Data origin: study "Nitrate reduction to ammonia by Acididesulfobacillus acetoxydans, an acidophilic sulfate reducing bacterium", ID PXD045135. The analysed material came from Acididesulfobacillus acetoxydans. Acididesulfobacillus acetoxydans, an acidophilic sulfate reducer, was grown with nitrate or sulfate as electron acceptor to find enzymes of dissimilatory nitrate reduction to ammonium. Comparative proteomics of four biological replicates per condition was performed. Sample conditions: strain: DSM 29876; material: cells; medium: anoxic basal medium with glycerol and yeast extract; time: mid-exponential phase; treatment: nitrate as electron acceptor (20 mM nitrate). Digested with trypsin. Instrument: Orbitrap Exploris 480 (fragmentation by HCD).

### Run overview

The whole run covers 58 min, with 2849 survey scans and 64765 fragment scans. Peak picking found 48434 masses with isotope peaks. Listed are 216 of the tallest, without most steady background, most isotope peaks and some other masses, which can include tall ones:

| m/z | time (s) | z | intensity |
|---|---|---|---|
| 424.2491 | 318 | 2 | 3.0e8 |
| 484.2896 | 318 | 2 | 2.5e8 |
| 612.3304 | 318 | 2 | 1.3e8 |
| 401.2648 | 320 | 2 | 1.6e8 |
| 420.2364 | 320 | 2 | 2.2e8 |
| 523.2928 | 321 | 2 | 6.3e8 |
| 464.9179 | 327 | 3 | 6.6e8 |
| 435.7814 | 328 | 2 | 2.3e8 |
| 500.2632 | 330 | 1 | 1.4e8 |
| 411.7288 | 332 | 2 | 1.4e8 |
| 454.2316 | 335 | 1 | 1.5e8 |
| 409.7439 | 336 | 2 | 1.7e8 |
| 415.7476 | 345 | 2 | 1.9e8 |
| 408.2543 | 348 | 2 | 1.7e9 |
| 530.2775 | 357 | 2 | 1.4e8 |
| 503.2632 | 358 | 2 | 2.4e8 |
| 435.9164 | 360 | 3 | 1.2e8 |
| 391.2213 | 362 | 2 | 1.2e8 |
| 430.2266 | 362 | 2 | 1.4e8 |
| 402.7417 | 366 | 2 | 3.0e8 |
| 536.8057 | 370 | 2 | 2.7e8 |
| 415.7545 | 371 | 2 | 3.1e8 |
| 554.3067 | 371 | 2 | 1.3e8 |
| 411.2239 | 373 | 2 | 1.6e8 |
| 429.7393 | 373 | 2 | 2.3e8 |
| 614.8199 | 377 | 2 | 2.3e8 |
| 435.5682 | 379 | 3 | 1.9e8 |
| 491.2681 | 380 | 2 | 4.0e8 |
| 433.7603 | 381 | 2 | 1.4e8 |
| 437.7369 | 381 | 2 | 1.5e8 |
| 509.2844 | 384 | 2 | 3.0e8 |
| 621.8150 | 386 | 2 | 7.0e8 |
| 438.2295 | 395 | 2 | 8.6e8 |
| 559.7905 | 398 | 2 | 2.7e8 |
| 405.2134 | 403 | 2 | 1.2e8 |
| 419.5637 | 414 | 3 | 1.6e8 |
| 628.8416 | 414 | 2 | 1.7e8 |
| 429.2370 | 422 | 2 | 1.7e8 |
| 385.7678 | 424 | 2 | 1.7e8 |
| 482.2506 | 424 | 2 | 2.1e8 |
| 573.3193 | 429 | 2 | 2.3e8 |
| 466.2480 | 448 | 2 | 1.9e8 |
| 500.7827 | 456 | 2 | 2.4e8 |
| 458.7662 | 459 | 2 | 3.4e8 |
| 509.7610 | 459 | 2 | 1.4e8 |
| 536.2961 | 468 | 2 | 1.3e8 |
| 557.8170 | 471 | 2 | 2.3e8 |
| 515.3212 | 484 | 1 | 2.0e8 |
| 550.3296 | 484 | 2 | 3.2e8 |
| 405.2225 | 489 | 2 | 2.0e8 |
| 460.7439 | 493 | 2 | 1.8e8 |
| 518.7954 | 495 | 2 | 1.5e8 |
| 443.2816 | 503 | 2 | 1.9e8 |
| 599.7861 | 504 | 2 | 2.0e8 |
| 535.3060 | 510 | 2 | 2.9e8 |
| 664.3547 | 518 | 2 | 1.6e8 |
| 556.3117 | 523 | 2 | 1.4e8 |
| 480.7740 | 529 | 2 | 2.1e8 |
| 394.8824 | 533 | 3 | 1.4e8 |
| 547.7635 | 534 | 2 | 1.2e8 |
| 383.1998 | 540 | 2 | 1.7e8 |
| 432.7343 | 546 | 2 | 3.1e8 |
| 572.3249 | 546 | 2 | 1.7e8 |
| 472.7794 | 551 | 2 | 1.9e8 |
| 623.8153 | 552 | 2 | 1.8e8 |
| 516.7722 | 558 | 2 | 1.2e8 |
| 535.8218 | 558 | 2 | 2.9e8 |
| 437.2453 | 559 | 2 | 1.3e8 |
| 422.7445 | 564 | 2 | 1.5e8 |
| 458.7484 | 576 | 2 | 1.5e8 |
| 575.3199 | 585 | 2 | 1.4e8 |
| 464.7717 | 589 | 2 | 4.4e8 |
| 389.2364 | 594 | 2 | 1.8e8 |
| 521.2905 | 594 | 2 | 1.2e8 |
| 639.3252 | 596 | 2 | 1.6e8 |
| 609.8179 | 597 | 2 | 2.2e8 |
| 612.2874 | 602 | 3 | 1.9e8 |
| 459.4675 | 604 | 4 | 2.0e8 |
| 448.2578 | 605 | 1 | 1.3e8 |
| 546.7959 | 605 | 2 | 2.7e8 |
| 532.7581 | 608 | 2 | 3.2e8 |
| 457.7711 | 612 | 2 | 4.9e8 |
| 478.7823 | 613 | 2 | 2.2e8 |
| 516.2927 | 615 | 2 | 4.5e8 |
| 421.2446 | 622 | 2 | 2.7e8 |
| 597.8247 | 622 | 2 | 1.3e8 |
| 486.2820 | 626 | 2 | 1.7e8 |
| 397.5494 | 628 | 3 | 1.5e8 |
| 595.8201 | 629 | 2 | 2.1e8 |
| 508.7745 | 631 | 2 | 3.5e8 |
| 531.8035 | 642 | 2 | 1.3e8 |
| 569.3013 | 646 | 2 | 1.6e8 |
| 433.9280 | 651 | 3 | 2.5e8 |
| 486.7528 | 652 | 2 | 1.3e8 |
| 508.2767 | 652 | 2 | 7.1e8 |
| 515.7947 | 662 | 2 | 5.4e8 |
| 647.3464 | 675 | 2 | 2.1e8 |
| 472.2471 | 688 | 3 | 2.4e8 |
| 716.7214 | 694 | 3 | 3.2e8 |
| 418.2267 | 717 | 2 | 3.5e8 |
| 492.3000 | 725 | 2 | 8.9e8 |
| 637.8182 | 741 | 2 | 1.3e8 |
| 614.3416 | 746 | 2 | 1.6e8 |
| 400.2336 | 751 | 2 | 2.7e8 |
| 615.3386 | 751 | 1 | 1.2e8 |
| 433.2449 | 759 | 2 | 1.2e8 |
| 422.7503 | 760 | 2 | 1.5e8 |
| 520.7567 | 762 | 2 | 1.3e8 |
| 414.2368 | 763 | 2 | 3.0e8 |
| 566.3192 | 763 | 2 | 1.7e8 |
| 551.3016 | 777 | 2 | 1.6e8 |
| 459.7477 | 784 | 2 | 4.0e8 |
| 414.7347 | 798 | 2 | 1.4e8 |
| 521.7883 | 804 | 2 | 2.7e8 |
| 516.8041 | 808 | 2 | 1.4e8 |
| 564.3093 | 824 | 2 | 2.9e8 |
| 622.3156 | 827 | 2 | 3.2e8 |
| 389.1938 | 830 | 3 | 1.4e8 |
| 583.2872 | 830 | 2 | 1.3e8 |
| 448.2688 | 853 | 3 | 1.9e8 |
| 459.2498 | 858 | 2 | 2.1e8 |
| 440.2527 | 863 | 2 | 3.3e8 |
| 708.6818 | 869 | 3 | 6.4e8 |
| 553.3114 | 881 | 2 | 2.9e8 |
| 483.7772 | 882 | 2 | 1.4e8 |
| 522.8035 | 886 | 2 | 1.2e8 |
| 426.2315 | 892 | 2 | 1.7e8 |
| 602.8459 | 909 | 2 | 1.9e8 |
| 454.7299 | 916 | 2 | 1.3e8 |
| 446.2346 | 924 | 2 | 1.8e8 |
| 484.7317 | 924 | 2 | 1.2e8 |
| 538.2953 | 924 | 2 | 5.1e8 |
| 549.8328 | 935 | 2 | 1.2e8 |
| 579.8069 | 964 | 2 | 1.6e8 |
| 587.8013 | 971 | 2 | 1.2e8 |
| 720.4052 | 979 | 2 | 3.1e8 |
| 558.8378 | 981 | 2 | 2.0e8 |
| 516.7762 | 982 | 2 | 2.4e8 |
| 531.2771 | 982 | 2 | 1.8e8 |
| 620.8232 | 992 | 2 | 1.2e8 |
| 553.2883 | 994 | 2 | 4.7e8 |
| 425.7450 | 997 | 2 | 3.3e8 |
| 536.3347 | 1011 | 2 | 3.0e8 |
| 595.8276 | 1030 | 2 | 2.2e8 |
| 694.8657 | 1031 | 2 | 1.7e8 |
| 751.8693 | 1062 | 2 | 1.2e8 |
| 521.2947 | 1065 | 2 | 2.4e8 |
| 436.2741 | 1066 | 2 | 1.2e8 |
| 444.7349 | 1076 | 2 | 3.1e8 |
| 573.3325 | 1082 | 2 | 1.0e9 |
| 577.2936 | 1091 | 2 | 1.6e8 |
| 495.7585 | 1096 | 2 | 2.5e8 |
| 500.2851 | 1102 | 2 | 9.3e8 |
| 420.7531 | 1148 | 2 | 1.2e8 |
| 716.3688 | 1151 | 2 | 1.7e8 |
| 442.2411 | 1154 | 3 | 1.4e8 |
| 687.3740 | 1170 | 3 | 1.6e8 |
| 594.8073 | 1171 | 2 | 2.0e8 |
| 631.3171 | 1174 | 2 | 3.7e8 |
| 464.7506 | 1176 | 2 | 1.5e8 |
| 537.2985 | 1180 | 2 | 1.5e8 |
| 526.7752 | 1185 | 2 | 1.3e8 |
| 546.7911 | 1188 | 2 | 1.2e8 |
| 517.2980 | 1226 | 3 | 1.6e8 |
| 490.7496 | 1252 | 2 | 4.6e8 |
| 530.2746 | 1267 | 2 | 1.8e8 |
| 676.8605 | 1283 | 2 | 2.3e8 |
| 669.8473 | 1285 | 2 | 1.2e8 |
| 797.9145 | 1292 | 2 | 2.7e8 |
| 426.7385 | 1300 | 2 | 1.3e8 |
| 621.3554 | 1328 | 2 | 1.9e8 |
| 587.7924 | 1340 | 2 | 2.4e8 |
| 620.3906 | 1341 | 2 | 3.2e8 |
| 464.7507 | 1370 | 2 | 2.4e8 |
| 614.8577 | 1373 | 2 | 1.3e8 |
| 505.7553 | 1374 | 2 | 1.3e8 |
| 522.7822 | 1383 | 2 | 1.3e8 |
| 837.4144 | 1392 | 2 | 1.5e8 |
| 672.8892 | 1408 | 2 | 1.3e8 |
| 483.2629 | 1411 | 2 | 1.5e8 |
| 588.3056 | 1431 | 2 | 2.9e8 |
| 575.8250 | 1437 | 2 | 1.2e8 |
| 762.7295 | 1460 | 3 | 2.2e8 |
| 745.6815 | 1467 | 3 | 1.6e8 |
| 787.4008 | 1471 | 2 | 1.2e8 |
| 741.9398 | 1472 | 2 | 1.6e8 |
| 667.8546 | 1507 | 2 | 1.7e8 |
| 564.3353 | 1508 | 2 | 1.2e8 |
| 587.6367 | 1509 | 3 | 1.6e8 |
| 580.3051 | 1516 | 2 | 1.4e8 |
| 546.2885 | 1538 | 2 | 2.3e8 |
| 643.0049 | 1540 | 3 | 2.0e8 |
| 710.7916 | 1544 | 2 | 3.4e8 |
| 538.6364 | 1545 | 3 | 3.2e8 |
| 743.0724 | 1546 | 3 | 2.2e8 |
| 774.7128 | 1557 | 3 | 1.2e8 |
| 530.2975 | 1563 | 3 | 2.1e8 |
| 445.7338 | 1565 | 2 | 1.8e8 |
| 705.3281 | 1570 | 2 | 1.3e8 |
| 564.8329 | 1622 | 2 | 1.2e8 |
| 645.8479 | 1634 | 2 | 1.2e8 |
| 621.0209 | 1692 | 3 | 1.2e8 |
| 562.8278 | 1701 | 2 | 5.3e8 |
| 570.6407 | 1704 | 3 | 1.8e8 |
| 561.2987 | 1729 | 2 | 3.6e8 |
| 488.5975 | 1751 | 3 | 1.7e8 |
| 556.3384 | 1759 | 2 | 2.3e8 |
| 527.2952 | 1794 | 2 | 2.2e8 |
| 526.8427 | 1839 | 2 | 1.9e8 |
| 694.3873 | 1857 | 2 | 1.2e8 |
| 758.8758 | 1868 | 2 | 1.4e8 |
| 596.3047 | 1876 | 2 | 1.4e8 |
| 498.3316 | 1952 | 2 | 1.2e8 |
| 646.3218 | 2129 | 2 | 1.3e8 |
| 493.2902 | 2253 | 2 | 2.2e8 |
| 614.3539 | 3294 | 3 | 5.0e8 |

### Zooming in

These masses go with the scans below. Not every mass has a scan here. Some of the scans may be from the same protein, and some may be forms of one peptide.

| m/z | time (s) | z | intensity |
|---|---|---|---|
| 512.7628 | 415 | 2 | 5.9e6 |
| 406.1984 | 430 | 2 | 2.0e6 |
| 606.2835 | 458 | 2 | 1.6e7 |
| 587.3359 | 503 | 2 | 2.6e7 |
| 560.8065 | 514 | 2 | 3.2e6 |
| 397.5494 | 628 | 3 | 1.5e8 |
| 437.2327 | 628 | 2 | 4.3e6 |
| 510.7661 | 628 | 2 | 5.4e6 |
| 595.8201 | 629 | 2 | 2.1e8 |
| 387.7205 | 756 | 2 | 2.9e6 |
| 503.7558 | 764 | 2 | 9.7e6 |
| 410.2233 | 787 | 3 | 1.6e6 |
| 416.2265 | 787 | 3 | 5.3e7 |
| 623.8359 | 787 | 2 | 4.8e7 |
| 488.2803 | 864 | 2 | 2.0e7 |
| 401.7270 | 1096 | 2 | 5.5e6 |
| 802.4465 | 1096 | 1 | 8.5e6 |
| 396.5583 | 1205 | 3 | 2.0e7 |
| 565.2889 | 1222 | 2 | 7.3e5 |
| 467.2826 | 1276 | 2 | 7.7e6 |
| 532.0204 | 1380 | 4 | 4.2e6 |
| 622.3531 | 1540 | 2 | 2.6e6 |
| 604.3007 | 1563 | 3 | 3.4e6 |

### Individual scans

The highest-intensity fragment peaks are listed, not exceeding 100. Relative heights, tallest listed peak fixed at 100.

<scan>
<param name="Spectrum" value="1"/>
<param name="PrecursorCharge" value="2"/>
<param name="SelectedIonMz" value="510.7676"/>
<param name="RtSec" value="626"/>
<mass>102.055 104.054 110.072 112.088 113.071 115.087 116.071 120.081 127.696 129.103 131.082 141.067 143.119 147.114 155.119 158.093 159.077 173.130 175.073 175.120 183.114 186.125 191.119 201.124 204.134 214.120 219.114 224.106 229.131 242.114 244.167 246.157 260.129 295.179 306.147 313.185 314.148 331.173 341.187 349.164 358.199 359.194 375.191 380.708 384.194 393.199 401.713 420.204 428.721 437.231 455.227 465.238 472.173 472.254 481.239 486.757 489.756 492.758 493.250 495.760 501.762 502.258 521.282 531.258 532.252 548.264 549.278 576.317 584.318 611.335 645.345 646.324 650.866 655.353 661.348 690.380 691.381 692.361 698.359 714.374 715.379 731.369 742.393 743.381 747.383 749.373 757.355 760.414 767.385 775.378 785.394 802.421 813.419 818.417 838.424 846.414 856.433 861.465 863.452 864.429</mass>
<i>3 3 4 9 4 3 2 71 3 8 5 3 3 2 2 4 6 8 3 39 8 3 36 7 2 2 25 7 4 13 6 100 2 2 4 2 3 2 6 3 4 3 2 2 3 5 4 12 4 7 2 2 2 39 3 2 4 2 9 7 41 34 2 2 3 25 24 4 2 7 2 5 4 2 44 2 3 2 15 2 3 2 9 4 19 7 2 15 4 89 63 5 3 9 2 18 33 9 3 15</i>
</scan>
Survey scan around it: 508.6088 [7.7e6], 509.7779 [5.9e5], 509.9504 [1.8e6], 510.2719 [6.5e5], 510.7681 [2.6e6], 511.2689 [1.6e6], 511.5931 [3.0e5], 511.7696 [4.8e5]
Best candidate: FASSRPEAR (0.99)
Source protein: Small ribosomal subunit protein uS4 (rpsD, A0A8S0XVB0)
Peak identities: {"175.120": "y1", "246.157": "y2", "472.254": "y4", "715.379": "y6", "358.199": "y6²⁺", "802.421": "y7", "401.713": "y7²⁺", "437.231": "y8²⁺", "219.114": "b2", "306.147": "b3", "549.278": "b5", "775.378": "b7", "846.414": "b8", "158.093": "y1-NH3", "229.131": "y2-NH3", "455.227": "y4-NH3", "611.335": "y5-NH3", "698.359": "y6-NH3", "785.394": "y7-NH3", "393.199": "y7-NH3²⁺", "856.433": "y8-NH3", "428.721": "y8-NH3²⁺", "532.252": "b5-NH3", "191.119": "a2", "521.282": "a5", "747.383": "a7", "818.417": "a8", "501.762": "parent-H2O²⁺", "502.258": "parent-NH3²⁺", "131.082": "internal-AS-CO", "141.067": "internal-AS-H2O", "159.077": "internal-AS", "175.073": "internal-SS", "331.173": "internal-SSR", "102.055": "imm E", "112.088": "imm R-NH3", "120.081": "imm F"}

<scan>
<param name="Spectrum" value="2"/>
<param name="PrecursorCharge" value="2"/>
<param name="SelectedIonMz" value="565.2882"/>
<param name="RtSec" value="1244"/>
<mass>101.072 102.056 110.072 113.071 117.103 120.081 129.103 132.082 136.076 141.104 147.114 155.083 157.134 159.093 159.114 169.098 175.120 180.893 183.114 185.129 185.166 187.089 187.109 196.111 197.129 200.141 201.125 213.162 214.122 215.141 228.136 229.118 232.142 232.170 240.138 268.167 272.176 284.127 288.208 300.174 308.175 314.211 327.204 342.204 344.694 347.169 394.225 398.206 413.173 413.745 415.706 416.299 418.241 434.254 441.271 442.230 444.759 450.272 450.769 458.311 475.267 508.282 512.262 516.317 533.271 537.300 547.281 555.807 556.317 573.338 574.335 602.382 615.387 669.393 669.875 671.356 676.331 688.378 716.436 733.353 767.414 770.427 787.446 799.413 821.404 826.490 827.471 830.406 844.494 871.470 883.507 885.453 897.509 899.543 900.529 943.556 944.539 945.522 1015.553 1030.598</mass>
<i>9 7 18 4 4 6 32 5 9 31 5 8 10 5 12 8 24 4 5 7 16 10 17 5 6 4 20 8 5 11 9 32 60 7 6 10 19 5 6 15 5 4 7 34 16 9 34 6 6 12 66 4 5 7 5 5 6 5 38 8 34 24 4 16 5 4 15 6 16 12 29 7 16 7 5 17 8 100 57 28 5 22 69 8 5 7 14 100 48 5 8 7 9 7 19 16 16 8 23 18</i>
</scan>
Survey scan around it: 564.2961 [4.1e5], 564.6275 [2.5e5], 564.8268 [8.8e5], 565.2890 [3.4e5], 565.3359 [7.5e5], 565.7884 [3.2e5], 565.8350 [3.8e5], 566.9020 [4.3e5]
Best candidate: LWPGEEVSGR (0.99)
Source protein: Adenosylcobinamide kinase (DEACI_2454, A0A8S0Y384)
Peak identities: {"175.120": "y1", "232.142": "y2", "418.241": "y4", "676.331": "y6", "733.353": "y7", "830.406": "y8", "415.706": "y8²⁺", "300.174": "b2", "272.176": "a2", "284.127": "internal-PGE", "102.056": "imm E", "159.093": "imm W"}
Another precursor seems to contribute: VSVQTVEVIR (2+, m/z 565.34): b2 187.109, y4 516.317, y5 615.387, y6 716.436, y7 844.494, y9 1030.598

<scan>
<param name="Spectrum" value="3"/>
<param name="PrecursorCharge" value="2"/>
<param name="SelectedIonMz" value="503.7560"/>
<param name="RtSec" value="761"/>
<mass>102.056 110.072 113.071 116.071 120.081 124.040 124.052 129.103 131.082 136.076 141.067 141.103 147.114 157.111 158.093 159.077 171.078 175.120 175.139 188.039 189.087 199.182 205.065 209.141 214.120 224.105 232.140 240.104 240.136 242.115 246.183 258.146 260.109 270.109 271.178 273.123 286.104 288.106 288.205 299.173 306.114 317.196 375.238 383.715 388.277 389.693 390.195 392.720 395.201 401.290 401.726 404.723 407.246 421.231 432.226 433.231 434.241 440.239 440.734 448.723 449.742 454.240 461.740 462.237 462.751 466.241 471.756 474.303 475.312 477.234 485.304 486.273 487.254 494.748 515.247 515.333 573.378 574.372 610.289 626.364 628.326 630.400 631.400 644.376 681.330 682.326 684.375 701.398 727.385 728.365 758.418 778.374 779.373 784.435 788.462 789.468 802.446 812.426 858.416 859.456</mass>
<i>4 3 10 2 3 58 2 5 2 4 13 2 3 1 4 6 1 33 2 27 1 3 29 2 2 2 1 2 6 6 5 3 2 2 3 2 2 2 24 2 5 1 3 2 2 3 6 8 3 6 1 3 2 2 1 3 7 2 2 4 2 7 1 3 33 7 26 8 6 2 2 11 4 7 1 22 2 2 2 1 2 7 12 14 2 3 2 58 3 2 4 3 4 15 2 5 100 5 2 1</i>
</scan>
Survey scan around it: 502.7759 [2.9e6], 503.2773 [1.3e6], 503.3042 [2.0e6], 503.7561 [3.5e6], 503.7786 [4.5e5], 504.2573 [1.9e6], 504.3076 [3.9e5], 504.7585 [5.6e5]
Best candidate: GM[+15.9949]TGENLLR (0.99)
Source protein: Small ribosomal subunit protein uS4 (rpsD, A0A8S0XVB0)
Peak identities: {"175.120": "y1", "288.205": "y2", "401.290": "y3", "515.333": "y4", "644.376": "y5", "701.398": "y6", "802.446": "y7", "401.726": "y7²⁺", "205.065": "b2", "306.114": "b3", "157.111": "y1-H2O", "158.093": "y1-NH3", "271.178": "y2-NH3", "626.364": "y5-H2O", "684.375": "y6-NH3", "784.435": "y7-H2O", "392.720": "y7-H2O²⁺", "466.241": "y8-H2O²⁺", "141.067": "b2-CH4SO", "242.115": "b3-CH4SO", "288.106": "b3-H2O", "471.756": "parent-CH4SO²⁺", "494.748": "parent-H2O²⁺", "131.082": "internal-TG-CO", "159.077": "internal-TG", "102.056": "imm E"}

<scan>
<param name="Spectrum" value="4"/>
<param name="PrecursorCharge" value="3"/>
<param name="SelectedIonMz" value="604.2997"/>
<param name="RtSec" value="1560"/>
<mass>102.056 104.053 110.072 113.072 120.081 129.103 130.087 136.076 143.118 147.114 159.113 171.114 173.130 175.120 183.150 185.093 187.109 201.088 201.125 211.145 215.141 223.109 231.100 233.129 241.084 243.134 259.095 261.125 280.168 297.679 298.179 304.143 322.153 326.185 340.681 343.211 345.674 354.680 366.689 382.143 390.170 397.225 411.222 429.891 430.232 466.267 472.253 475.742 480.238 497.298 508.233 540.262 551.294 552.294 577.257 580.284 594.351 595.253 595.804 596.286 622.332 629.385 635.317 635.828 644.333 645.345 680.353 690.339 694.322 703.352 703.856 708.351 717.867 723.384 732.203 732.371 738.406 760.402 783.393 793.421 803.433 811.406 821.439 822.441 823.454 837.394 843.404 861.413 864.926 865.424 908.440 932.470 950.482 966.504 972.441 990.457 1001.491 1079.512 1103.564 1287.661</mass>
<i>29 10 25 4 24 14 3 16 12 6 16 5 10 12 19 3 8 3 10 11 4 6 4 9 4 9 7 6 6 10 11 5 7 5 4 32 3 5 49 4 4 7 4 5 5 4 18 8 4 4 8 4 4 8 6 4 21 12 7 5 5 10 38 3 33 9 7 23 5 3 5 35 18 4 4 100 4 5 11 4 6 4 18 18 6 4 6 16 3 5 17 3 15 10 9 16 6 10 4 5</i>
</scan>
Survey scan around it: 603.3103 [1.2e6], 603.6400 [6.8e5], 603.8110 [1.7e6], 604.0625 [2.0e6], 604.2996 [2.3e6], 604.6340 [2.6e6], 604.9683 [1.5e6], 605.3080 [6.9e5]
Best candidate: PSHWSLIEEPYEPAR (0.99)
Source protein: Adenosylcobinamide kinase (DEACI_2454, A0A8S0Y384)
Peak identities: {"175.120": "y1", "343.211": "y3", "472.253": "y4", "635.317": "y5", "732.371": "y6", "366.689": "y6²⁺", "861.413": "y7", "990.457": "y8", "185.093": "b2", "322.153": "b3", "508.233": "b4", "708.351": "b6", "354.680": "b6²⁺", "821.439": "b7", "411.222": "b7²⁺", "950.482": "b8", "475.742": "b8²⁺", "1079.512": "b9", "540.262": "b9²⁺", "326.185": "y3-NH3", "843.404": "y7-H2O", "972.441": "y8-H2O", "304.143": "b3-H2O", "577.257": "b5-H2O", "690.339": "b6-H2O", "345.674": "b6-H2O²⁺", "932.470": "b8-H2O", "480.238": "a4", "680.353": "a6", "173.130": "internal-SL-CO", "201.125": "internal-SL", "215.141": "internal-IE-CO", "231.100": "internal-EE-CO", "233.129": "internal-PY-CO", "241.084": "internal-EE-H2O", "243.134": "internal-IE", "259.095": "internal-EE", "261.125": "internal-PY", "390.170": "internal-EPY", "102.056": "imm E", "110.072": "imm H", "136.076": "imm Y", "822.441": "b7 M+1"}

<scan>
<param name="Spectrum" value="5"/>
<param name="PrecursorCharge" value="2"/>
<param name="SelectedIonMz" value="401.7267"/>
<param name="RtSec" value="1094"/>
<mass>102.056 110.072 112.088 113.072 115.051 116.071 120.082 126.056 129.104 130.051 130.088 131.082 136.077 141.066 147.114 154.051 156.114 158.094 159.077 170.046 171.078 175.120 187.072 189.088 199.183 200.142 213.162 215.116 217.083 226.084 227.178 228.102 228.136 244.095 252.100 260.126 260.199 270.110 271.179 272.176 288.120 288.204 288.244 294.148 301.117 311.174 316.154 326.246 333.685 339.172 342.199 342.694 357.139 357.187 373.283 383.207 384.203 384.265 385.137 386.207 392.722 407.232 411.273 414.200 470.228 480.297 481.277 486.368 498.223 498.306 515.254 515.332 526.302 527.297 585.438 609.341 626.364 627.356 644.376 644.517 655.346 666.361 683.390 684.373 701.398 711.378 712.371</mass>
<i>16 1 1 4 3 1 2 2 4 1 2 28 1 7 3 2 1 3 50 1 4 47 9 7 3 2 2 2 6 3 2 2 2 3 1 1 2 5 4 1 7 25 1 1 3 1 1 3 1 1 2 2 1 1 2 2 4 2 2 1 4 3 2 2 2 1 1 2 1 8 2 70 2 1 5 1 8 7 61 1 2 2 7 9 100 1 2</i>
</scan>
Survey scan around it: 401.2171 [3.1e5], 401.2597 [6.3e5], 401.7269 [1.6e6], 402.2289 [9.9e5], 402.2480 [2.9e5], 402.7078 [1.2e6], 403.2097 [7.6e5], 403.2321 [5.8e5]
Relative to scan 3, the neutral mass is about 204.06 Da lighter. Shared peaks include scan 3's y1, y2, y4, y5 and y6.
Best candidate: TGENLLR (0.98)
Source protein: Small ribosomal subunit protein uS4 (rpsD, A0A8S0XVB0)
Peak identities: {"175.120": "y1", "288.204": "y2", "515.332": "y4", "644.376": "y5", "701.398": "y6", "159.077": "b2", "288.120": "b3", "515.254": "b5", "158.094": "y1-NH3", "271.179": "y2-NH3", "384.265": "y3-NH3", "498.306": "y4-NH3", "626.364": "y5-H2O", "627.356": "y5-NH3", "683.390": "y6-H2O", "684.373": "y6-NH3", "342.199": "y6-H2O²⁺", "141.066": "b2-H2O", "270.110": "b3-H2O", "385.137": "b4-NH3", "498.223": "b5-NH3", "131.082": "a2", "260.126": "a3", "392.722": "parent-H2O²⁺", "187.072": "internal-GE", "199.183": "internal-LL-CO", "200.142": "internal-NL-CO", "226.084": "internal-EN-H2O", "227.178": "internal-LL", "228.136": "internal-NL", "244.095": "internal-EN", "301.117": "internal-GEN", "414.200": "internal-GENL", "102.056": "imm E", "112.088": "imm R-NH3"}

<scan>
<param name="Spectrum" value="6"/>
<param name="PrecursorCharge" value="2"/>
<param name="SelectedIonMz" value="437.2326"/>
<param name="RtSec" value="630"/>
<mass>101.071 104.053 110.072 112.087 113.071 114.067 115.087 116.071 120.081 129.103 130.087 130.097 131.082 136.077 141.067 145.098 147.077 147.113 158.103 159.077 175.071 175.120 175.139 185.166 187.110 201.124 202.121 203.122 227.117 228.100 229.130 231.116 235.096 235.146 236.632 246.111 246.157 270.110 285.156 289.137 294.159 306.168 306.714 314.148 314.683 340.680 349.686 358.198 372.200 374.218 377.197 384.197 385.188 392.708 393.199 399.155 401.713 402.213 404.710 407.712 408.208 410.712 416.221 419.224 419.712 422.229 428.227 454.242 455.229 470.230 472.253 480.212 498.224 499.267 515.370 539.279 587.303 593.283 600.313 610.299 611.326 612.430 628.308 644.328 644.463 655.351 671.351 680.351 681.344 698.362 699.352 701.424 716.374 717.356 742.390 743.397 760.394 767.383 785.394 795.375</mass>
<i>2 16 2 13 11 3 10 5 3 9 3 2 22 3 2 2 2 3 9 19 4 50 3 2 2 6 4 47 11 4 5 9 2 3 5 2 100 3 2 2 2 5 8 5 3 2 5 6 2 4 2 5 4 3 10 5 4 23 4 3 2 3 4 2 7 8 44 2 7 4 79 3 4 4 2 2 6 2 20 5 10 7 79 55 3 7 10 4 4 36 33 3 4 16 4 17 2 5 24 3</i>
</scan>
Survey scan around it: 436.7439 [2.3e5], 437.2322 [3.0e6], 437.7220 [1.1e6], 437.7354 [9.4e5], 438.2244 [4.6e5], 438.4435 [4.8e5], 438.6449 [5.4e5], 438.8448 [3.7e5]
Compared with scan 1, the neutral mass is about 147.07 Da lighter. The two peak together, so the shorter may have broken off the longer in the ion source. Recurring here: scan 1's y1, y2, y4, y6²⁺ and y7²⁺. Moved by the same mass: scan 1's b3 to 159.077 (b2 here), b5 to 402.213 (b4 here), b7 to 628.308 (b6 here), b8 to 699.352 (b7 here).
Best candidate: ASSRPEAR (0.99)
Source protein: Small ribosomal subunit protein uS4 (rpsD, A0A8S0XVB0)
Peak identities: {"175.120": "y1", "246.157": "y2", "472.253": "y4", "236.632": "y4²⁺", "314.683": "y5²⁺", "358.198": "y6²⁺", "401.713": "y7²⁺", "159.077": "b2", "246.111": "b3", "402.213": "b4", "499.267": "b5", "628.308": "b6", "699.352": "b7", "229.130": "y2-NH3", "454.242": "y4-H2O", "455.229": "y4-NH3", "611.326": "y5-NH3", "306.168": "y5-NH3²⁺", "698.362": "y6-NH3", "349.686": "y6-NH3²⁺", "785.394": "y7-NH3", "392.708": "y7-H2O²⁺", "393.199": "y7-NH3²⁺", "141.067": "b2-H2O", "228.100": "b3-H2O", "384.197": "b4-H2O", "385.188": "b4-NH3", "610.299": "b6-H2O", "681.344": "b7-H2O", "131.082": "a2", "374.218": "a4", "600.313": "a6", "671.351": "a7", "428.227": "parent-H2O²⁺", "147.077": "internal-SS-CO", "175.071": "internal-SS", "112.087": "imm R-NH3"}

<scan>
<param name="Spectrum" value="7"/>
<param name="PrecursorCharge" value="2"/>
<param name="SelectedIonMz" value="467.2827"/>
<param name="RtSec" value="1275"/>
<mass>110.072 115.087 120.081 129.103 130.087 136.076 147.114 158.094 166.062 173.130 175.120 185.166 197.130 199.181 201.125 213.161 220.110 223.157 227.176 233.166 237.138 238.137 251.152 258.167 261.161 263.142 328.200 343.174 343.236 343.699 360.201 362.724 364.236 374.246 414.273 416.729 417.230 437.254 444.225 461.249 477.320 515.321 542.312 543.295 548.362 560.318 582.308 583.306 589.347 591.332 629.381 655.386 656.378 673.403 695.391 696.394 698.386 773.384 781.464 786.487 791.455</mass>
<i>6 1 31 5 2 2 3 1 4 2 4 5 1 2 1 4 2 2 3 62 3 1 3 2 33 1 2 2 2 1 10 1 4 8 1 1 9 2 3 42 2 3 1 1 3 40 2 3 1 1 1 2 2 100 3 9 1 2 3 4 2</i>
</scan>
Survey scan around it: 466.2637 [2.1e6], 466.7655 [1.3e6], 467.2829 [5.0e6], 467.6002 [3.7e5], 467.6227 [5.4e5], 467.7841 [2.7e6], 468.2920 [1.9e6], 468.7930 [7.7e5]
Best candidate: FILVTGGAR (0.99)
Source protein: Adenosylcobinamide kinase (DEACI_2454, A0A8S0Y384)
Peak identities: {"175.120": "y1", "360.201": "y4", "461.249": "y5", "560.318": "y6", "673.403": "y7", "786.487": "y8", "261.161": "b2", "374.246": "b3", "158.094": "y1-NH3", "343.174": "y4-NH3", "444.225": "y5-NH3", "542.312": "y6-H2O", "543.295": "y6-NH3", "655.386": "y7-H2O", "656.378": "y7-NH3", "328.200": "y7-H2O²⁺", "233.166": "a2", "173.130": "internal-VT-CO", "185.166": "internal-LV-CO", "199.181": "internal-IL-CO", "201.125": "internal-VT", "213.161": "internal-LV", "227.176": "internal-IL", "120.081": "imm F"}

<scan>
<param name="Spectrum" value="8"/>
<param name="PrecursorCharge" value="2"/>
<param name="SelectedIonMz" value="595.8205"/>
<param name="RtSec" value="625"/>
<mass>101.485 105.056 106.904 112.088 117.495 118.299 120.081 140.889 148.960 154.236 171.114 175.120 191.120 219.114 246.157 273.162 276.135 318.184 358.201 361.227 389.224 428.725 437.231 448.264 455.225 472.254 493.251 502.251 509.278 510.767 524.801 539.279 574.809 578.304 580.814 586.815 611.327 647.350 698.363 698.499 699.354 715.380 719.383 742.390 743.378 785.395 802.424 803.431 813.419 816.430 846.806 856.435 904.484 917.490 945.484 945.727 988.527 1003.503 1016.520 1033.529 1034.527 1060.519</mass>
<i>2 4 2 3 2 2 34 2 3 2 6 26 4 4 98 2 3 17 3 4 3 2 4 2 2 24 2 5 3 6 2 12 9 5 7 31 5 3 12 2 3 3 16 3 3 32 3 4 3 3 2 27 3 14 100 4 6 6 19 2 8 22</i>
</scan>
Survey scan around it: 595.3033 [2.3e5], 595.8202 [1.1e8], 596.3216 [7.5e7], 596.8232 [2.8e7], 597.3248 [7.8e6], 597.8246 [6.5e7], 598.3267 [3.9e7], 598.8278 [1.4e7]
Compared with scan 1, the neutral mass is about 170.11 Da heavier. The two peak together, so the shorter may have broken off the longer in the ion source. The peaks in common include that scan's y1, y2, y4, y6, y6²⁺, y7 and y8²⁺. Shifted by that mass: that scan's b2 to 389.224 (b4 here), b5 to 719.383 (b7 here), b7 to 945.484 (b9 here), b8 to 1016.520 (b10 here).
Best candidate: LGFASSRPEAR (0.99)
Source protein: Small ribosomal subunit protein uS4 (rpsD, A0A8S0XVB0)
Peak identities: {"175.120": "y1", "246.157": "y2", "472.254": "y4", "715.380": "y6", "358.201": "y6²⁺", "802.424": "y7", "437.231": "y8²⁺", "510.767": "y9²⁺", "539.279": "y10²⁺", "171.114": "b2", "318.184": "b3", "389.224": "b4", "719.383": "b7", "816.430": "b8", "945.484": "b9", "1016.520": "b10", "455.225": "y4-NH3", "611.327": "y5-NH3", "698.363": "y6-NH3", "785.395": "y7-NH3", "856.435": "y8-NH3", "428.725": "y8-NH3²⁺", "1003.503": "y9-NH3", "502.251": "y9-NH3²⁺", "1060.519": "y10-NH3", "361.227": "a4", "917.490": "a9", "988.527": "a10", "586.815": "parent-H2O²⁺", "191.120": "internal-FA-CO", "219.114": "internal-FA", "276.135": "internal-GFA", "112.088": "imm R-NH3", "120.081": "imm F"}

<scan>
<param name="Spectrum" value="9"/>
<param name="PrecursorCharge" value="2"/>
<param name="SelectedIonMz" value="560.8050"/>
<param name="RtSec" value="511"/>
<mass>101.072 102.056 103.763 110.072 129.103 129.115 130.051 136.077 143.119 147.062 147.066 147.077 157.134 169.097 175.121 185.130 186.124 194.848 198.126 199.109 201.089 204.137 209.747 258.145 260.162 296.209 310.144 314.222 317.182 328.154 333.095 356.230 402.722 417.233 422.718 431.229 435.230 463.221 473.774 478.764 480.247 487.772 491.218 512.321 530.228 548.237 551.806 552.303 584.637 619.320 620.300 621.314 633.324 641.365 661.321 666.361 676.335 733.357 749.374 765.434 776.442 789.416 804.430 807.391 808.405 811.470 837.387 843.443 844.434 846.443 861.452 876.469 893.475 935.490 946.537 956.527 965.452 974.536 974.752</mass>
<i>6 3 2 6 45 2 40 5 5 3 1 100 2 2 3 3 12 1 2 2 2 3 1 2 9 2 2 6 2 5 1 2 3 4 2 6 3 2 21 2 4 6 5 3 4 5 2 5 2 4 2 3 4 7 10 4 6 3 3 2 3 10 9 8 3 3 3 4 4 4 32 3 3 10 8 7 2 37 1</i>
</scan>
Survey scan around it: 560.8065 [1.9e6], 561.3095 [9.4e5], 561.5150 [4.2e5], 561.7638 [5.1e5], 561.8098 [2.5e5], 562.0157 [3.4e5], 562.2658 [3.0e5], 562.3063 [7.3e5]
Best candidate: GKKPTEYGIQ (0.99)
Source protein: Small ribosomal subunit protein uS4 (rpsD, A0A8S0XVB0)
Peak identities: {"147.077": "y1", "260.162": "y2", "317.182": "y3", "480.247": "y4", "807.391": "y7", "935.490": "y8", "186.124": "b2", "314.222": "b3", "512.321": "b5", "641.365": "b6", "804.430": "b7", "402.722": "b7²⁺", "861.452": "b8", "431.229": "b8²⁺", "974.536": "b9", "487.772": "b9²⁺", "130.051": "y1-NH3", "463.221": "y4-NH3", "169.097": "b2-NH3", "296.209": "b3-H2O", "843.443": "b8-H2O", "422.718": "b8-NH3²⁺", "956.527": "b9-H2O", "478.764": "b9-H2O²⁺", "946.537": "a9", "551.806": "parent-H2O²⁺", "199.109": "internal-PT", "310.144": "internal-PTE-H2O", "328.154": "internal-PTE", "491.218": "internal-PTEY", "548.237": "internal-PTEYG", "661.321": "internal-PTEYGI", "101.072": "imm Q", "102.056": "imm E", "136.077": "imm Y"}

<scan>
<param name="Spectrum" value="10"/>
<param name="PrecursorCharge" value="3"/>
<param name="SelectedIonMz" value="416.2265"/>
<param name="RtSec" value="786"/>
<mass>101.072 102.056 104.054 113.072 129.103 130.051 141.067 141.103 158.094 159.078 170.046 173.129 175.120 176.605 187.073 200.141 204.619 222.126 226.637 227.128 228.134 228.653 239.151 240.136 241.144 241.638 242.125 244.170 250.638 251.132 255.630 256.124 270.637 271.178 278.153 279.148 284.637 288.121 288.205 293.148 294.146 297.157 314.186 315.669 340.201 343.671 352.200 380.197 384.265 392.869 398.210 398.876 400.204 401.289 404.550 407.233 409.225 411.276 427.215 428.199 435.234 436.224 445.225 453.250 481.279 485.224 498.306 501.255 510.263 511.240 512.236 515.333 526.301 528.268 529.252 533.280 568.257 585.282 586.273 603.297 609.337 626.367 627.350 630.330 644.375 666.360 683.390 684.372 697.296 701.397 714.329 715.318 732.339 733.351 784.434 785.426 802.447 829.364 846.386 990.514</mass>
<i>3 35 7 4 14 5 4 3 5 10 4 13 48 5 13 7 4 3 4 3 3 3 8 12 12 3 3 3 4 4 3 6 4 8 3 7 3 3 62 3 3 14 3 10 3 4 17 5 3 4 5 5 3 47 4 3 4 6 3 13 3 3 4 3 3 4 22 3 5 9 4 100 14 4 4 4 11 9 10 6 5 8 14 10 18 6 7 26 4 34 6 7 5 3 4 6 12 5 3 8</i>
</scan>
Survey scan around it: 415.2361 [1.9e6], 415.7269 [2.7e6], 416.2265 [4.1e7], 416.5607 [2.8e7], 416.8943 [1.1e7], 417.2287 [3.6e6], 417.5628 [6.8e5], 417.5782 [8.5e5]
Compared with scan 5, the neutral mass is about 444.22 Da heavier. Recurring here: that scan's y1, y2, y4, y5 and y6. Shifted by that mass: scan 5's b2 to 603.297 (b6 here), b3 to 732.339 (b7 here).
Best candidate: QKGMTGENLLR (0.99)
Source protein: Small ribosomal subunit protein uS4 (rpsD, A0A8S0XVB0)
Peak identities: {"175.120": "y1", "288.205": "y2", "401.289": "y3", "515.333": "y4", "644.375": "y5", "701.397": "y6", "802.447": "y7", "990.514": "y9", "314.186": "b3", "445.225": "b4", "603.297": "b6", "732.339": "b7", "846.386": "b8", "158.094": "y1-NH3", "271.178": "y2-NH3", "384.265": "y3-NH3", "498.306": "y4-NH3", "626.367": "y5-H2O", "627.350": "y5-NH3", "683.390": "y6-H2O", "684.372": "y6-NH3", "784.434": "y7-H2O", "785.426": "y7-NH3", "239.151": "b2-H2O", "240.136": "b2-NH3", "297.157": "b3-NH3", "427.215": "b4-H2O", "428.199": "b4-NH3", "528.268": "b5-H2O", "529.252": "b5-NH3", "585.282": "b6-H2O", "586.273": "b6-NH3", "293.148": "b6-H2O²⁺", "714.329": "b7-H2O", "715.318": "b7-NH3", "829.364": "b8-NH3", "101.072": "a1", "141.067": "internal-TG-H2O", "159.078": "internal-TG", "187.073": "internal-GE", "200.141": "internal-NL-CO", "228.134": "internal-NL", "288.121": "internal-TGE", "102.056": "imm E", "104.054": "imm M"}

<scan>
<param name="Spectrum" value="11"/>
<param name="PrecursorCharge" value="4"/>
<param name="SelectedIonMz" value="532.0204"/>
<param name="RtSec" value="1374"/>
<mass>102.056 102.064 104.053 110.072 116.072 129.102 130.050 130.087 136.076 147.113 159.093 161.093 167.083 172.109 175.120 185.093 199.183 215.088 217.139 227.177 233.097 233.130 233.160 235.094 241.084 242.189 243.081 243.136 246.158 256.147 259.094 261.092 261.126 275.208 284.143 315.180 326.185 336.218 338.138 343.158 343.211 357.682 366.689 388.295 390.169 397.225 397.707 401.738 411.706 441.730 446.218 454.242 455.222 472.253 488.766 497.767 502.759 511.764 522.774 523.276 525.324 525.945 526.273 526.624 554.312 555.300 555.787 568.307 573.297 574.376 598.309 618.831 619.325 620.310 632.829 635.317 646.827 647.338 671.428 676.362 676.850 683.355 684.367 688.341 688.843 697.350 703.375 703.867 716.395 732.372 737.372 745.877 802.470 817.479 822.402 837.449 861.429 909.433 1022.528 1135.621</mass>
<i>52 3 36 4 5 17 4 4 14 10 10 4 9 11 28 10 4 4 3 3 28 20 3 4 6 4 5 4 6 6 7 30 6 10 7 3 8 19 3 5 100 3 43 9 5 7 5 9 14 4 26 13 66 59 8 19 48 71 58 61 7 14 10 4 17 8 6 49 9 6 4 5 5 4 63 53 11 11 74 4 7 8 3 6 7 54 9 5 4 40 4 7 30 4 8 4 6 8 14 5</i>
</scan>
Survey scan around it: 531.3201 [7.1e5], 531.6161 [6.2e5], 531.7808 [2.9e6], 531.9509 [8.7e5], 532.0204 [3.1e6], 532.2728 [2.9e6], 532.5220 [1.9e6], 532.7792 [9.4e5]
Relative to scan 4, the neutral mass is about 314.18 Da heavier. The peaks in common include scan 4's y1, y3, y4, y5, y6 and y6²⁺. Moved by the same mass, divided by the ion's charge: scan 4's b4 to 822.402 (b7 here), b6 to 1022.528 (b9 here), b6²⁺ to 511.764 (b9²⁺ here), b7²⁺ to 568.307 (b10²⁺ here), b8²⁺ to 632.829 (b11²⁺ here).
Best candidate: SARPSHWSLIEEPYEPAR (0.99)
Source protein: Adenosylcobinamide kinase (DEACI_2454, A0A8S0Y384)
Peak identities: {"175.120": "y1", "246.158": "y2", "343.211": "y3", "172.109": "y3²⁺", "472.253": "y4", "635.317": "y5", "732.372": "y6", "366.689": "y6²⁺", "315.180": "b3", "822.402": "b7", "411.706": "b7²⁺", "909.433": "b8", "455.222": "b8²⁺", "1022.528": "b9", "511.764": "b9²⁺", "568.307": "b10²⁺", "632.829": "b11²⁺", "697.350": "b12²⁺", "745.877": "b13²⁺", "326.185": "y3-NH3", "454.242": "y4-H2O", "357.682": "y6-H2O²⁺", "446.218": "b8-H2O²⁺", "502.759": "b9-H2O²⁺", "688.341": "b12-H2O²⁺", "688.843": "b12-NH3²⁺", "167.083": "internal-PS-H2O", "185.093": "internal-PS", "199.183": "internal-LI-CO", "227.177": "internal-LI", "233.130": "internal-PY-CO", "241.084": "internal-EE-H2O", "243.136": "internal-IE", "259.094": "internal-EE", "261.126": "internal-PY", "390.169": "internal-EPY", "102.056": "imm E", "110.072": "imm H", "136.076": "imm Y", "159.093": "imm W"}
Another precursor seems to contribute: EMMPWLKK (2+, m/z 531.78): y1 147.113, b2 261.092, y2 275.208, y3 388.295, y4 574.376, y5 671.428, y6 802.470

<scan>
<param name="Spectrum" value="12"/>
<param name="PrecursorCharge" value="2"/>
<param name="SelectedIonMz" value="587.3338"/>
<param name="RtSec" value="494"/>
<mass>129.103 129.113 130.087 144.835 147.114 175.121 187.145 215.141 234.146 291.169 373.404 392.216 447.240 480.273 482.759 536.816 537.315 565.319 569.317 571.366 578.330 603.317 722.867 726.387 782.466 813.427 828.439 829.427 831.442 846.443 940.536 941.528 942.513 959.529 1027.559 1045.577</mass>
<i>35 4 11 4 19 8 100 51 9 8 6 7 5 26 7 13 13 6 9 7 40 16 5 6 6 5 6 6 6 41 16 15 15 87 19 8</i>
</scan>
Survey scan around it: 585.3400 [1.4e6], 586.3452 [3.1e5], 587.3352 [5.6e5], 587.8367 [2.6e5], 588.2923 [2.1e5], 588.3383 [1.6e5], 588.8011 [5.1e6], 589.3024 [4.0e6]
Best candidate: TLLSRPNTGSK (0.99)
Source protein: Adenosylcobinamide kinase (DEACI_2454, A0A8S0Y384)
Peak identities: {"147.114": "y1", "234.146": "y2", "291.169": "y3", "392.216": "y4", "603.317": "y6", "846.443": "y8", "959.529": "y9", "480.273": "y9²⁺", "536.816": "y10²⁺", "215.141": "b2", "571.366": "b5", "782.466": "b7", "940.536": "b9", "1027.559": "b10", "129.103": "y1-H2O", "130.087": "y1-NH3", "828.439": "y8-H2O", "829.427": "y8-NH3", "941.528": "y9-H2O", "942.513": "y9-NH3", "187.145": "a2", "578.330": "parent-H2O²⁺", "537.315": "y10²⁺ M+1"}

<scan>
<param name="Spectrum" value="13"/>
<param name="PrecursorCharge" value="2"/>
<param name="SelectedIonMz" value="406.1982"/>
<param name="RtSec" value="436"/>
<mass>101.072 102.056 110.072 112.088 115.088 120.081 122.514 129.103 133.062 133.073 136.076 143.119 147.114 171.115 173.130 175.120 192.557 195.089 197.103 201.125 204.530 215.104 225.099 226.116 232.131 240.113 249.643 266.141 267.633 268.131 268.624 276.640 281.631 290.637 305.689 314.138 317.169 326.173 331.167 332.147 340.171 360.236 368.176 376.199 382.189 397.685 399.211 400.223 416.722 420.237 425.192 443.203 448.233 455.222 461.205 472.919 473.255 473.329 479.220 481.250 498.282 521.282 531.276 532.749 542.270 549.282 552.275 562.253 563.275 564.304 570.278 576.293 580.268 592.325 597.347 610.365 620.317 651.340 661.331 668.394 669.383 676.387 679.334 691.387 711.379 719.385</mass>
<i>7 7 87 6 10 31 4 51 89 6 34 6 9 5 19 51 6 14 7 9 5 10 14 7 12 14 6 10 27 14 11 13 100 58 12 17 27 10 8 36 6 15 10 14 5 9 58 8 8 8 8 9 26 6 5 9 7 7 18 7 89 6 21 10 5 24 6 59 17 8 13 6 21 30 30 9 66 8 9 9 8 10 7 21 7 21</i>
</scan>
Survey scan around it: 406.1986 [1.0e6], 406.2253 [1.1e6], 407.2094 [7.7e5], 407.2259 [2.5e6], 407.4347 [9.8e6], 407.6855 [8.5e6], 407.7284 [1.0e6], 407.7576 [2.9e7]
Best candidate: HGHFTVN (0.90)
Source protein: Small ribosomal subunit protein uS4 (rpsD, A0A8S0XVB0)
Peak identities: {"133.062": "y1", "232.131": "y2", "195.089": "b2", "332.147": "b3", "479.220": "b4", "240.113": "b4²⁺", "580.268": "b5", "290.637": "b5²⁺", "679.334": "b6", "340.171": "b6²⁺", "215.104": "y2-NH3", "314.138": "b3-H2O", "461.205": "b4-H2O", "562.253": "b5-H2O", "281.631": "b5-H2O²⁺", "661.331": "b6-H2O", "331.167": "b6-H2O²⁺", "552.275": "a5", "651.340": "a6", "397.685": "parent-NH3²⁺", "443.203": "internal-GHFT", "110.072": "imm H", "120.081": "imm F"}

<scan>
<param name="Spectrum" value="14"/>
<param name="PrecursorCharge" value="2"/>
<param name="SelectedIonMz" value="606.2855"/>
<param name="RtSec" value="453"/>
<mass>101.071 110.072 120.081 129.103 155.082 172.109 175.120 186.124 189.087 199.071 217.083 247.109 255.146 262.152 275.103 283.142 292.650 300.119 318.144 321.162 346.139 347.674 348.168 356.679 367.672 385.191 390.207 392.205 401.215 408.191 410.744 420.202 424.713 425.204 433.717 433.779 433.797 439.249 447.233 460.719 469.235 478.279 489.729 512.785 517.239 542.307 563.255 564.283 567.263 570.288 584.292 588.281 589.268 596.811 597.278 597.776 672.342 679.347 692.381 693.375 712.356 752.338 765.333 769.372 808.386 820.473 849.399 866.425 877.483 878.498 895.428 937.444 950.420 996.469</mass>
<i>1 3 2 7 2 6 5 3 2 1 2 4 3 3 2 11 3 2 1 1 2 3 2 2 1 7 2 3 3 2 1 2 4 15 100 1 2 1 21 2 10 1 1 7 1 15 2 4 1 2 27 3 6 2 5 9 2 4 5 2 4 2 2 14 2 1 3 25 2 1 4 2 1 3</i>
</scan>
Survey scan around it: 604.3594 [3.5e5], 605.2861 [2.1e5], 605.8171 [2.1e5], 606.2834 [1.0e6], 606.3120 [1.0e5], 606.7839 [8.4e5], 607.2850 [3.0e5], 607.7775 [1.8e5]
Best candidate: [-17.0265]-QYAPGQHGQSR (0.99)
Source protein: Small ribosomal subunit protein uS4 (rpsD, A0A8S0XVB0)
Peak identities: {"175.120": "y1", "262.152": "y2", "390.207": "y3", "447.233": "y4", "584.292": "y5", "292.650": "y5²⁺", "712.356": "y6", "356.679": "y6²⁺", "769.372": "y7", "385.191": "y7²⁺", "866.425": "y8", "433.717": "y8²⁺", "469.235": "y9²⁺", "275.103": "b2", "346.139": "b3", "765.333": "b7", "950.420": "b9", "567.263": "y5-NH3", "347.674": "y6-H2O²⁺", "348.168": "y6-NH3²⁺", "752.338": "y7-NH3", "849.399": "y8-NH3", "424.713": "y8-H2O²⁺", "425.204": "y8-NH3²⁺", "460.719": "y9-NH3²⁺", "247.109": "a2", "318.144": "a3", "597.278": "parent-H2O²⁺", "597.776": "parent-NH3²⁺", "155.082": "internal-PG", "283.142": "internal-PGQ", "420.202": "internal-PGQH", "101.071": "imm Q", "110.072": "imm H"}

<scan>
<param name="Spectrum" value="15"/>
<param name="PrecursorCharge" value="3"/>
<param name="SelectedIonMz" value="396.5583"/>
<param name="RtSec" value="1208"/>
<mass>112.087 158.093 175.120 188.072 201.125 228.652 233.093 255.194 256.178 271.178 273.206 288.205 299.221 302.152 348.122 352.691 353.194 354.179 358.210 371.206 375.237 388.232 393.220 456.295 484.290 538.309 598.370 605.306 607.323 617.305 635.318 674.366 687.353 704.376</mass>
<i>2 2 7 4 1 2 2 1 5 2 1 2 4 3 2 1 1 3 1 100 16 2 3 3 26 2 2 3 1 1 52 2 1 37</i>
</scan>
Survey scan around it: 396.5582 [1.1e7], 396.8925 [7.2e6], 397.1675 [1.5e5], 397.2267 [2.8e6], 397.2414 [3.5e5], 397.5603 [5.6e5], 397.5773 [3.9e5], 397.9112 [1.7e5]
Best candidate: RVDIPS[-18.0106]YSLR (0.90)
Source protein: Small ribosomal subunit protein uS4 (rpsD, A0A8S0XVB0)
Peak identities: {"175.120": "y1", "288.205": "y2", "375.237": "y3", "607.323": "y5", "704.376": "y6", "352.691": "y6²⁺", "256.178": "b2", "371.206": "b3", "484.290": "b4", "158.093": "y1-NH3", "271.178": "y2-NH3", "358.210": "y3-NH3", "687.353": "y6-NH3", "353.194": "b3-H2O", "354.179": "b3-NH3", "456.295": "a4", "201.125": "internal-SL", "233.093": "internal-S[-18.0106]Y", "112.087": "imm R-NH3"}

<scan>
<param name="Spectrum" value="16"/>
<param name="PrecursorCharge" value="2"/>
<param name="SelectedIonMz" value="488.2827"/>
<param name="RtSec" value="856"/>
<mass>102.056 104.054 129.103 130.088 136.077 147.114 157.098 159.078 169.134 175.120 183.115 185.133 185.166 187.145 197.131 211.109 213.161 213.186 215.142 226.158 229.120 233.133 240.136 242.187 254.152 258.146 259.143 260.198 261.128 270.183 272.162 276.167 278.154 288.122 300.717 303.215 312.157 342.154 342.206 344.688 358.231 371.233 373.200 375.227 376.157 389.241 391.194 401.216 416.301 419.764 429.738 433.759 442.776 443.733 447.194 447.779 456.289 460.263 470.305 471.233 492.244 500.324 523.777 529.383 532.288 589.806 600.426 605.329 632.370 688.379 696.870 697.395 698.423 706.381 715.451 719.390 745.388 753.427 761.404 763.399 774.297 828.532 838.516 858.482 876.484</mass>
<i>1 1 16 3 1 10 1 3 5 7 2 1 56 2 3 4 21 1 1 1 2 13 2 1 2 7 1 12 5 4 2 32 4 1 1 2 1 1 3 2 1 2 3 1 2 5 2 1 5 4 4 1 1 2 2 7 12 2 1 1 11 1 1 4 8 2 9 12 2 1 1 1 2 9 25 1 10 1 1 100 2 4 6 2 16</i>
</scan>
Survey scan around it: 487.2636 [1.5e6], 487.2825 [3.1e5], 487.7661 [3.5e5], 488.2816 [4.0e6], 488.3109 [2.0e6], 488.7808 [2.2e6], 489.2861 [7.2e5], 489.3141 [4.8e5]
Best candidate: VLGTLTDTR (0.99)
Source protein: Adenosylcobinamide kinase (DEACI_2454, A0A8S0Y384)
Peak identities: {"175.120": "y1", "276.167": "y2", "391.194": "y3", "492.244": "y4", "605.329": "y5", "706.381": "y6", "763.399": "y7", "876.484": "y8", "213.161": "b2", "270.183": "b3", "371.233": "b4", "259.143": "y2-NH3", "344.688": "y6-H2O²⁺", "745.388": "y7-H2O", "373.200": "y7-H2O²⁺", "429.738": "y8-H2O²⁺", "185.166": "a2", "242.187": "a3", "159.078": "internal-GT", "187.145": "internal-TL-CO", "197.131": "internal-TL-H2O", "215.142": "internal-TL", "254.152": "internal-LGT-H2O", "272.162": "internal-LGT"}
Another precursor seems to contribute: M[+15.9949]LDAILKR (2+, m/z 488.29): b2 261.128, y2 303.215, b3 376.157, y3 416.301, b4 447.194, y4 529.383, y5 600.426, y6 715.451, y7 828.532

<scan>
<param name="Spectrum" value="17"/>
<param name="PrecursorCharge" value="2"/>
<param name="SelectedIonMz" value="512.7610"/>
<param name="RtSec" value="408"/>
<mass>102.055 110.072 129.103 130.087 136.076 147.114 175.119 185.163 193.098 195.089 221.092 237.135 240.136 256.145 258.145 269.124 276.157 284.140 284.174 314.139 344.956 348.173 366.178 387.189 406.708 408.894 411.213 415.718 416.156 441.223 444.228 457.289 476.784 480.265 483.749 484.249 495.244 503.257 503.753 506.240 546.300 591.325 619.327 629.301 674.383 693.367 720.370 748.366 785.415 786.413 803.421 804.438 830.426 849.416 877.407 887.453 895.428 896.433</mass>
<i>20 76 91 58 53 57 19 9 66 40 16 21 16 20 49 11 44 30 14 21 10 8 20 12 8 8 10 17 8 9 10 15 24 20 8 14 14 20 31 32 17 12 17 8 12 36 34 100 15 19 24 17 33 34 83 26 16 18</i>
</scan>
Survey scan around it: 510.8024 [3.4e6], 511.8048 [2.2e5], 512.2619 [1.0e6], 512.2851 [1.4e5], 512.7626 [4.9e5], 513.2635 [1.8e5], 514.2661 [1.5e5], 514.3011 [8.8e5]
Best candidate: HGHFTVNGR (0.90)
Source protein: Small ribosomal subunit protein uS4 (rpsD, A0A8S0XVB0)
Peak identities: {"175.119": "y1", "546.300": "y5", "693.367": "y6", "830.426": "y7", "415.718": "y7²⁺", "887.453": "y8", "444.228": "y8²⁺", "195.089": "b2", "406.708": "y7-H2O²⁺", "314.139": "b3-H2O", "503.753": "parent-H2O²⁺", "110.072": "imm H"}
Another precursor seems to contribute: GYERIEEK (2+, m/z 512.26): y1 147.114, b2 221.092, y2 276.157, b4 506.240, y5 674.383, b6 748.366, y6 803.421, b7 877.407

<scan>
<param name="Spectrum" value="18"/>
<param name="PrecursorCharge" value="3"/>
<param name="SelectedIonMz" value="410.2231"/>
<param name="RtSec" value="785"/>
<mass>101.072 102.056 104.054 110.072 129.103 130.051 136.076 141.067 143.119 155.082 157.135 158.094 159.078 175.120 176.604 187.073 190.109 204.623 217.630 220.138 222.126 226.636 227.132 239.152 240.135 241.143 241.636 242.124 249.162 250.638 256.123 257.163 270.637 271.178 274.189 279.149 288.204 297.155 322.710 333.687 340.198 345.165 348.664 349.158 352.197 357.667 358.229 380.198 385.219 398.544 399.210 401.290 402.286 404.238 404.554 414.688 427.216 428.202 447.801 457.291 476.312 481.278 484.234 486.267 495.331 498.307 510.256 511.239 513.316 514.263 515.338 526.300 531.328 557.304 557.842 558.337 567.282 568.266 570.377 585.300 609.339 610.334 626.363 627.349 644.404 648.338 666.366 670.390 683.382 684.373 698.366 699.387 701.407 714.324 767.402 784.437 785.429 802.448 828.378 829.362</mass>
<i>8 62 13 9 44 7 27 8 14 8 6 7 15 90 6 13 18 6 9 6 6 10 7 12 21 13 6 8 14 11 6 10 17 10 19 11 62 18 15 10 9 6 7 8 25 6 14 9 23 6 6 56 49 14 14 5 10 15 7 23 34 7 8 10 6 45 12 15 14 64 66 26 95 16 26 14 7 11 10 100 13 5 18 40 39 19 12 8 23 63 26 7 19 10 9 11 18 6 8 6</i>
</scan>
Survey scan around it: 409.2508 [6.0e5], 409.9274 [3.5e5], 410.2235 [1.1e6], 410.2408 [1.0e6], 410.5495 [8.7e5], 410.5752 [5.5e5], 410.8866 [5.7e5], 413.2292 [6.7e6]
Relative to scan 10, this peptide measures about 18.01 Da lighter. Shared peaks include that scan's y1, y2, y3, y4 and y6. Shifted by that mass: that scan's b7 to 714.324, b8 to 828.378, y7 to 784.437.
Best candidate: QKGMT[-18.0106]GENLLR (0.85)
Source protein: Small ribosomal subunit protein uS4 (rpsD, A0A8S0XVB0)
Peak identities: {"175.120": "y1", "288.204": "y2", "401.290": "y3", "515.338": "y4", "701.407": "y6", "784.437": "y7", "257.163": "b2", "714.324": "b7", "357.667": "b7²⁺", "828.378": "b8", "414.688": "b8²⁺", "158.094": "y1-NH3", "271.178": "y2-NH3", "498.307": "y4-NH3", "626.363": "y5-H2O", "627.349": "y5-NH3", "683.382": "y6-H2O", "684.373": "y6-NH3", "767.402": "y7-NH3", "239.152": "b2-H2O", "240.135": "b2-NH3", "297.155": "b3-NH3", "427.216": "b4-H2O", "428.202": "b4-NH3", "510.256": "b5-H2O", "511.239": "b5-NH3", "256.123": "b5-NH3²⁺", "567.282": "b6-H2O", "568.266": "b6-NH3", "348.664": "b7-H2O²⁺", "349.158": "b7-NH3²⁺", "101.072": "a1", "404.554": "parent-NH3³⁺", "102.056": "imm E", "104.054": "imm M"}

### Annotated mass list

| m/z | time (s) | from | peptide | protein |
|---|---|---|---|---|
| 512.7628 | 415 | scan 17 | HGHFTVNGR | rpsD |
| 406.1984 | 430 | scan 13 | HGHFTVN | rpsD |
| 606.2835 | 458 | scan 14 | [-17.0265]-QYAPGQHGQSR | rpsD |
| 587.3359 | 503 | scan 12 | TLLSRPNTGSK | Adenosylcobinamide kinase (A0A8S0Y384) |
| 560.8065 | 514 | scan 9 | GKKPTEYGIQ | rpsD |
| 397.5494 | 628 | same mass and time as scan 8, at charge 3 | LGFASSRPEAR | rpsD |
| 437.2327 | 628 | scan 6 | ASSRPEAR | rpsD |
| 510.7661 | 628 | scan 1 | FASSRPEAR | rpsD |
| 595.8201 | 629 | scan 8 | LGFASSRPEAR | rpsD |
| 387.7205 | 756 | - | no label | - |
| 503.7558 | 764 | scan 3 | GM[+15.9949]TGENLLR | rpsD |
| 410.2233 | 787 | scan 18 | QKGMT[-18.0106]GENLLR | rpsD |
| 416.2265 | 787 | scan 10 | QKGMTGENLLR | rpsD |
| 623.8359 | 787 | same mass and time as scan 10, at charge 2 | QKGMTGENLLR | rpsD |
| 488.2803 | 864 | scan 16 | VLGTLTDTR | Adenosylcobinamide kinase (A0A8S0Y384) |
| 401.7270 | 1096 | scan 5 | TGENLLR | rpsD |
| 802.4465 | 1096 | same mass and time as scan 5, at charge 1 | TGENLLR | rpsD |
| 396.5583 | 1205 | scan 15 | RVDIPS[-18.0106]YSLR | rpsD |
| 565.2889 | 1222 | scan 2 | LWPGEEVSGR | Adenosylcobinamide kinase (A0A8S0Y384) |
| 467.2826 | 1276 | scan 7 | FILVTGGAR | Adenosylcobinamide kinase (A0A8S0Y384) |
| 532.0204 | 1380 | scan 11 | SARPSHWSLIEEPYEPAR | Adenosylcobinamide kinase (A0A8S0Y384) |
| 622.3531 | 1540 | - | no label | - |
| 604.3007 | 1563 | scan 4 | PSHWSLIEEPYEPAR | Adenosylcobinamide kinase (A0A8S0Y384) |

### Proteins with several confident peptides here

- Scans 1, 3, 5, 6, 8, 9, 10, 13, 14, 15, 17 and 18: 11 peptides of Small ribosomal subunit protein uS4 (rpsD, A0A8S0XVB0). These scans cover residues 37-57, 85-95, 108-118 and 123-141 of its 209 residues.
- Scans 2, 4, 7, 11, 12 and 16: 6 peptides of Adenosylcobinamide kinase (DEACI_2454, A0A8S0Y384). These scans cover residues 4-12, 52-78, 98-107 and 196-206 of its 211 residues.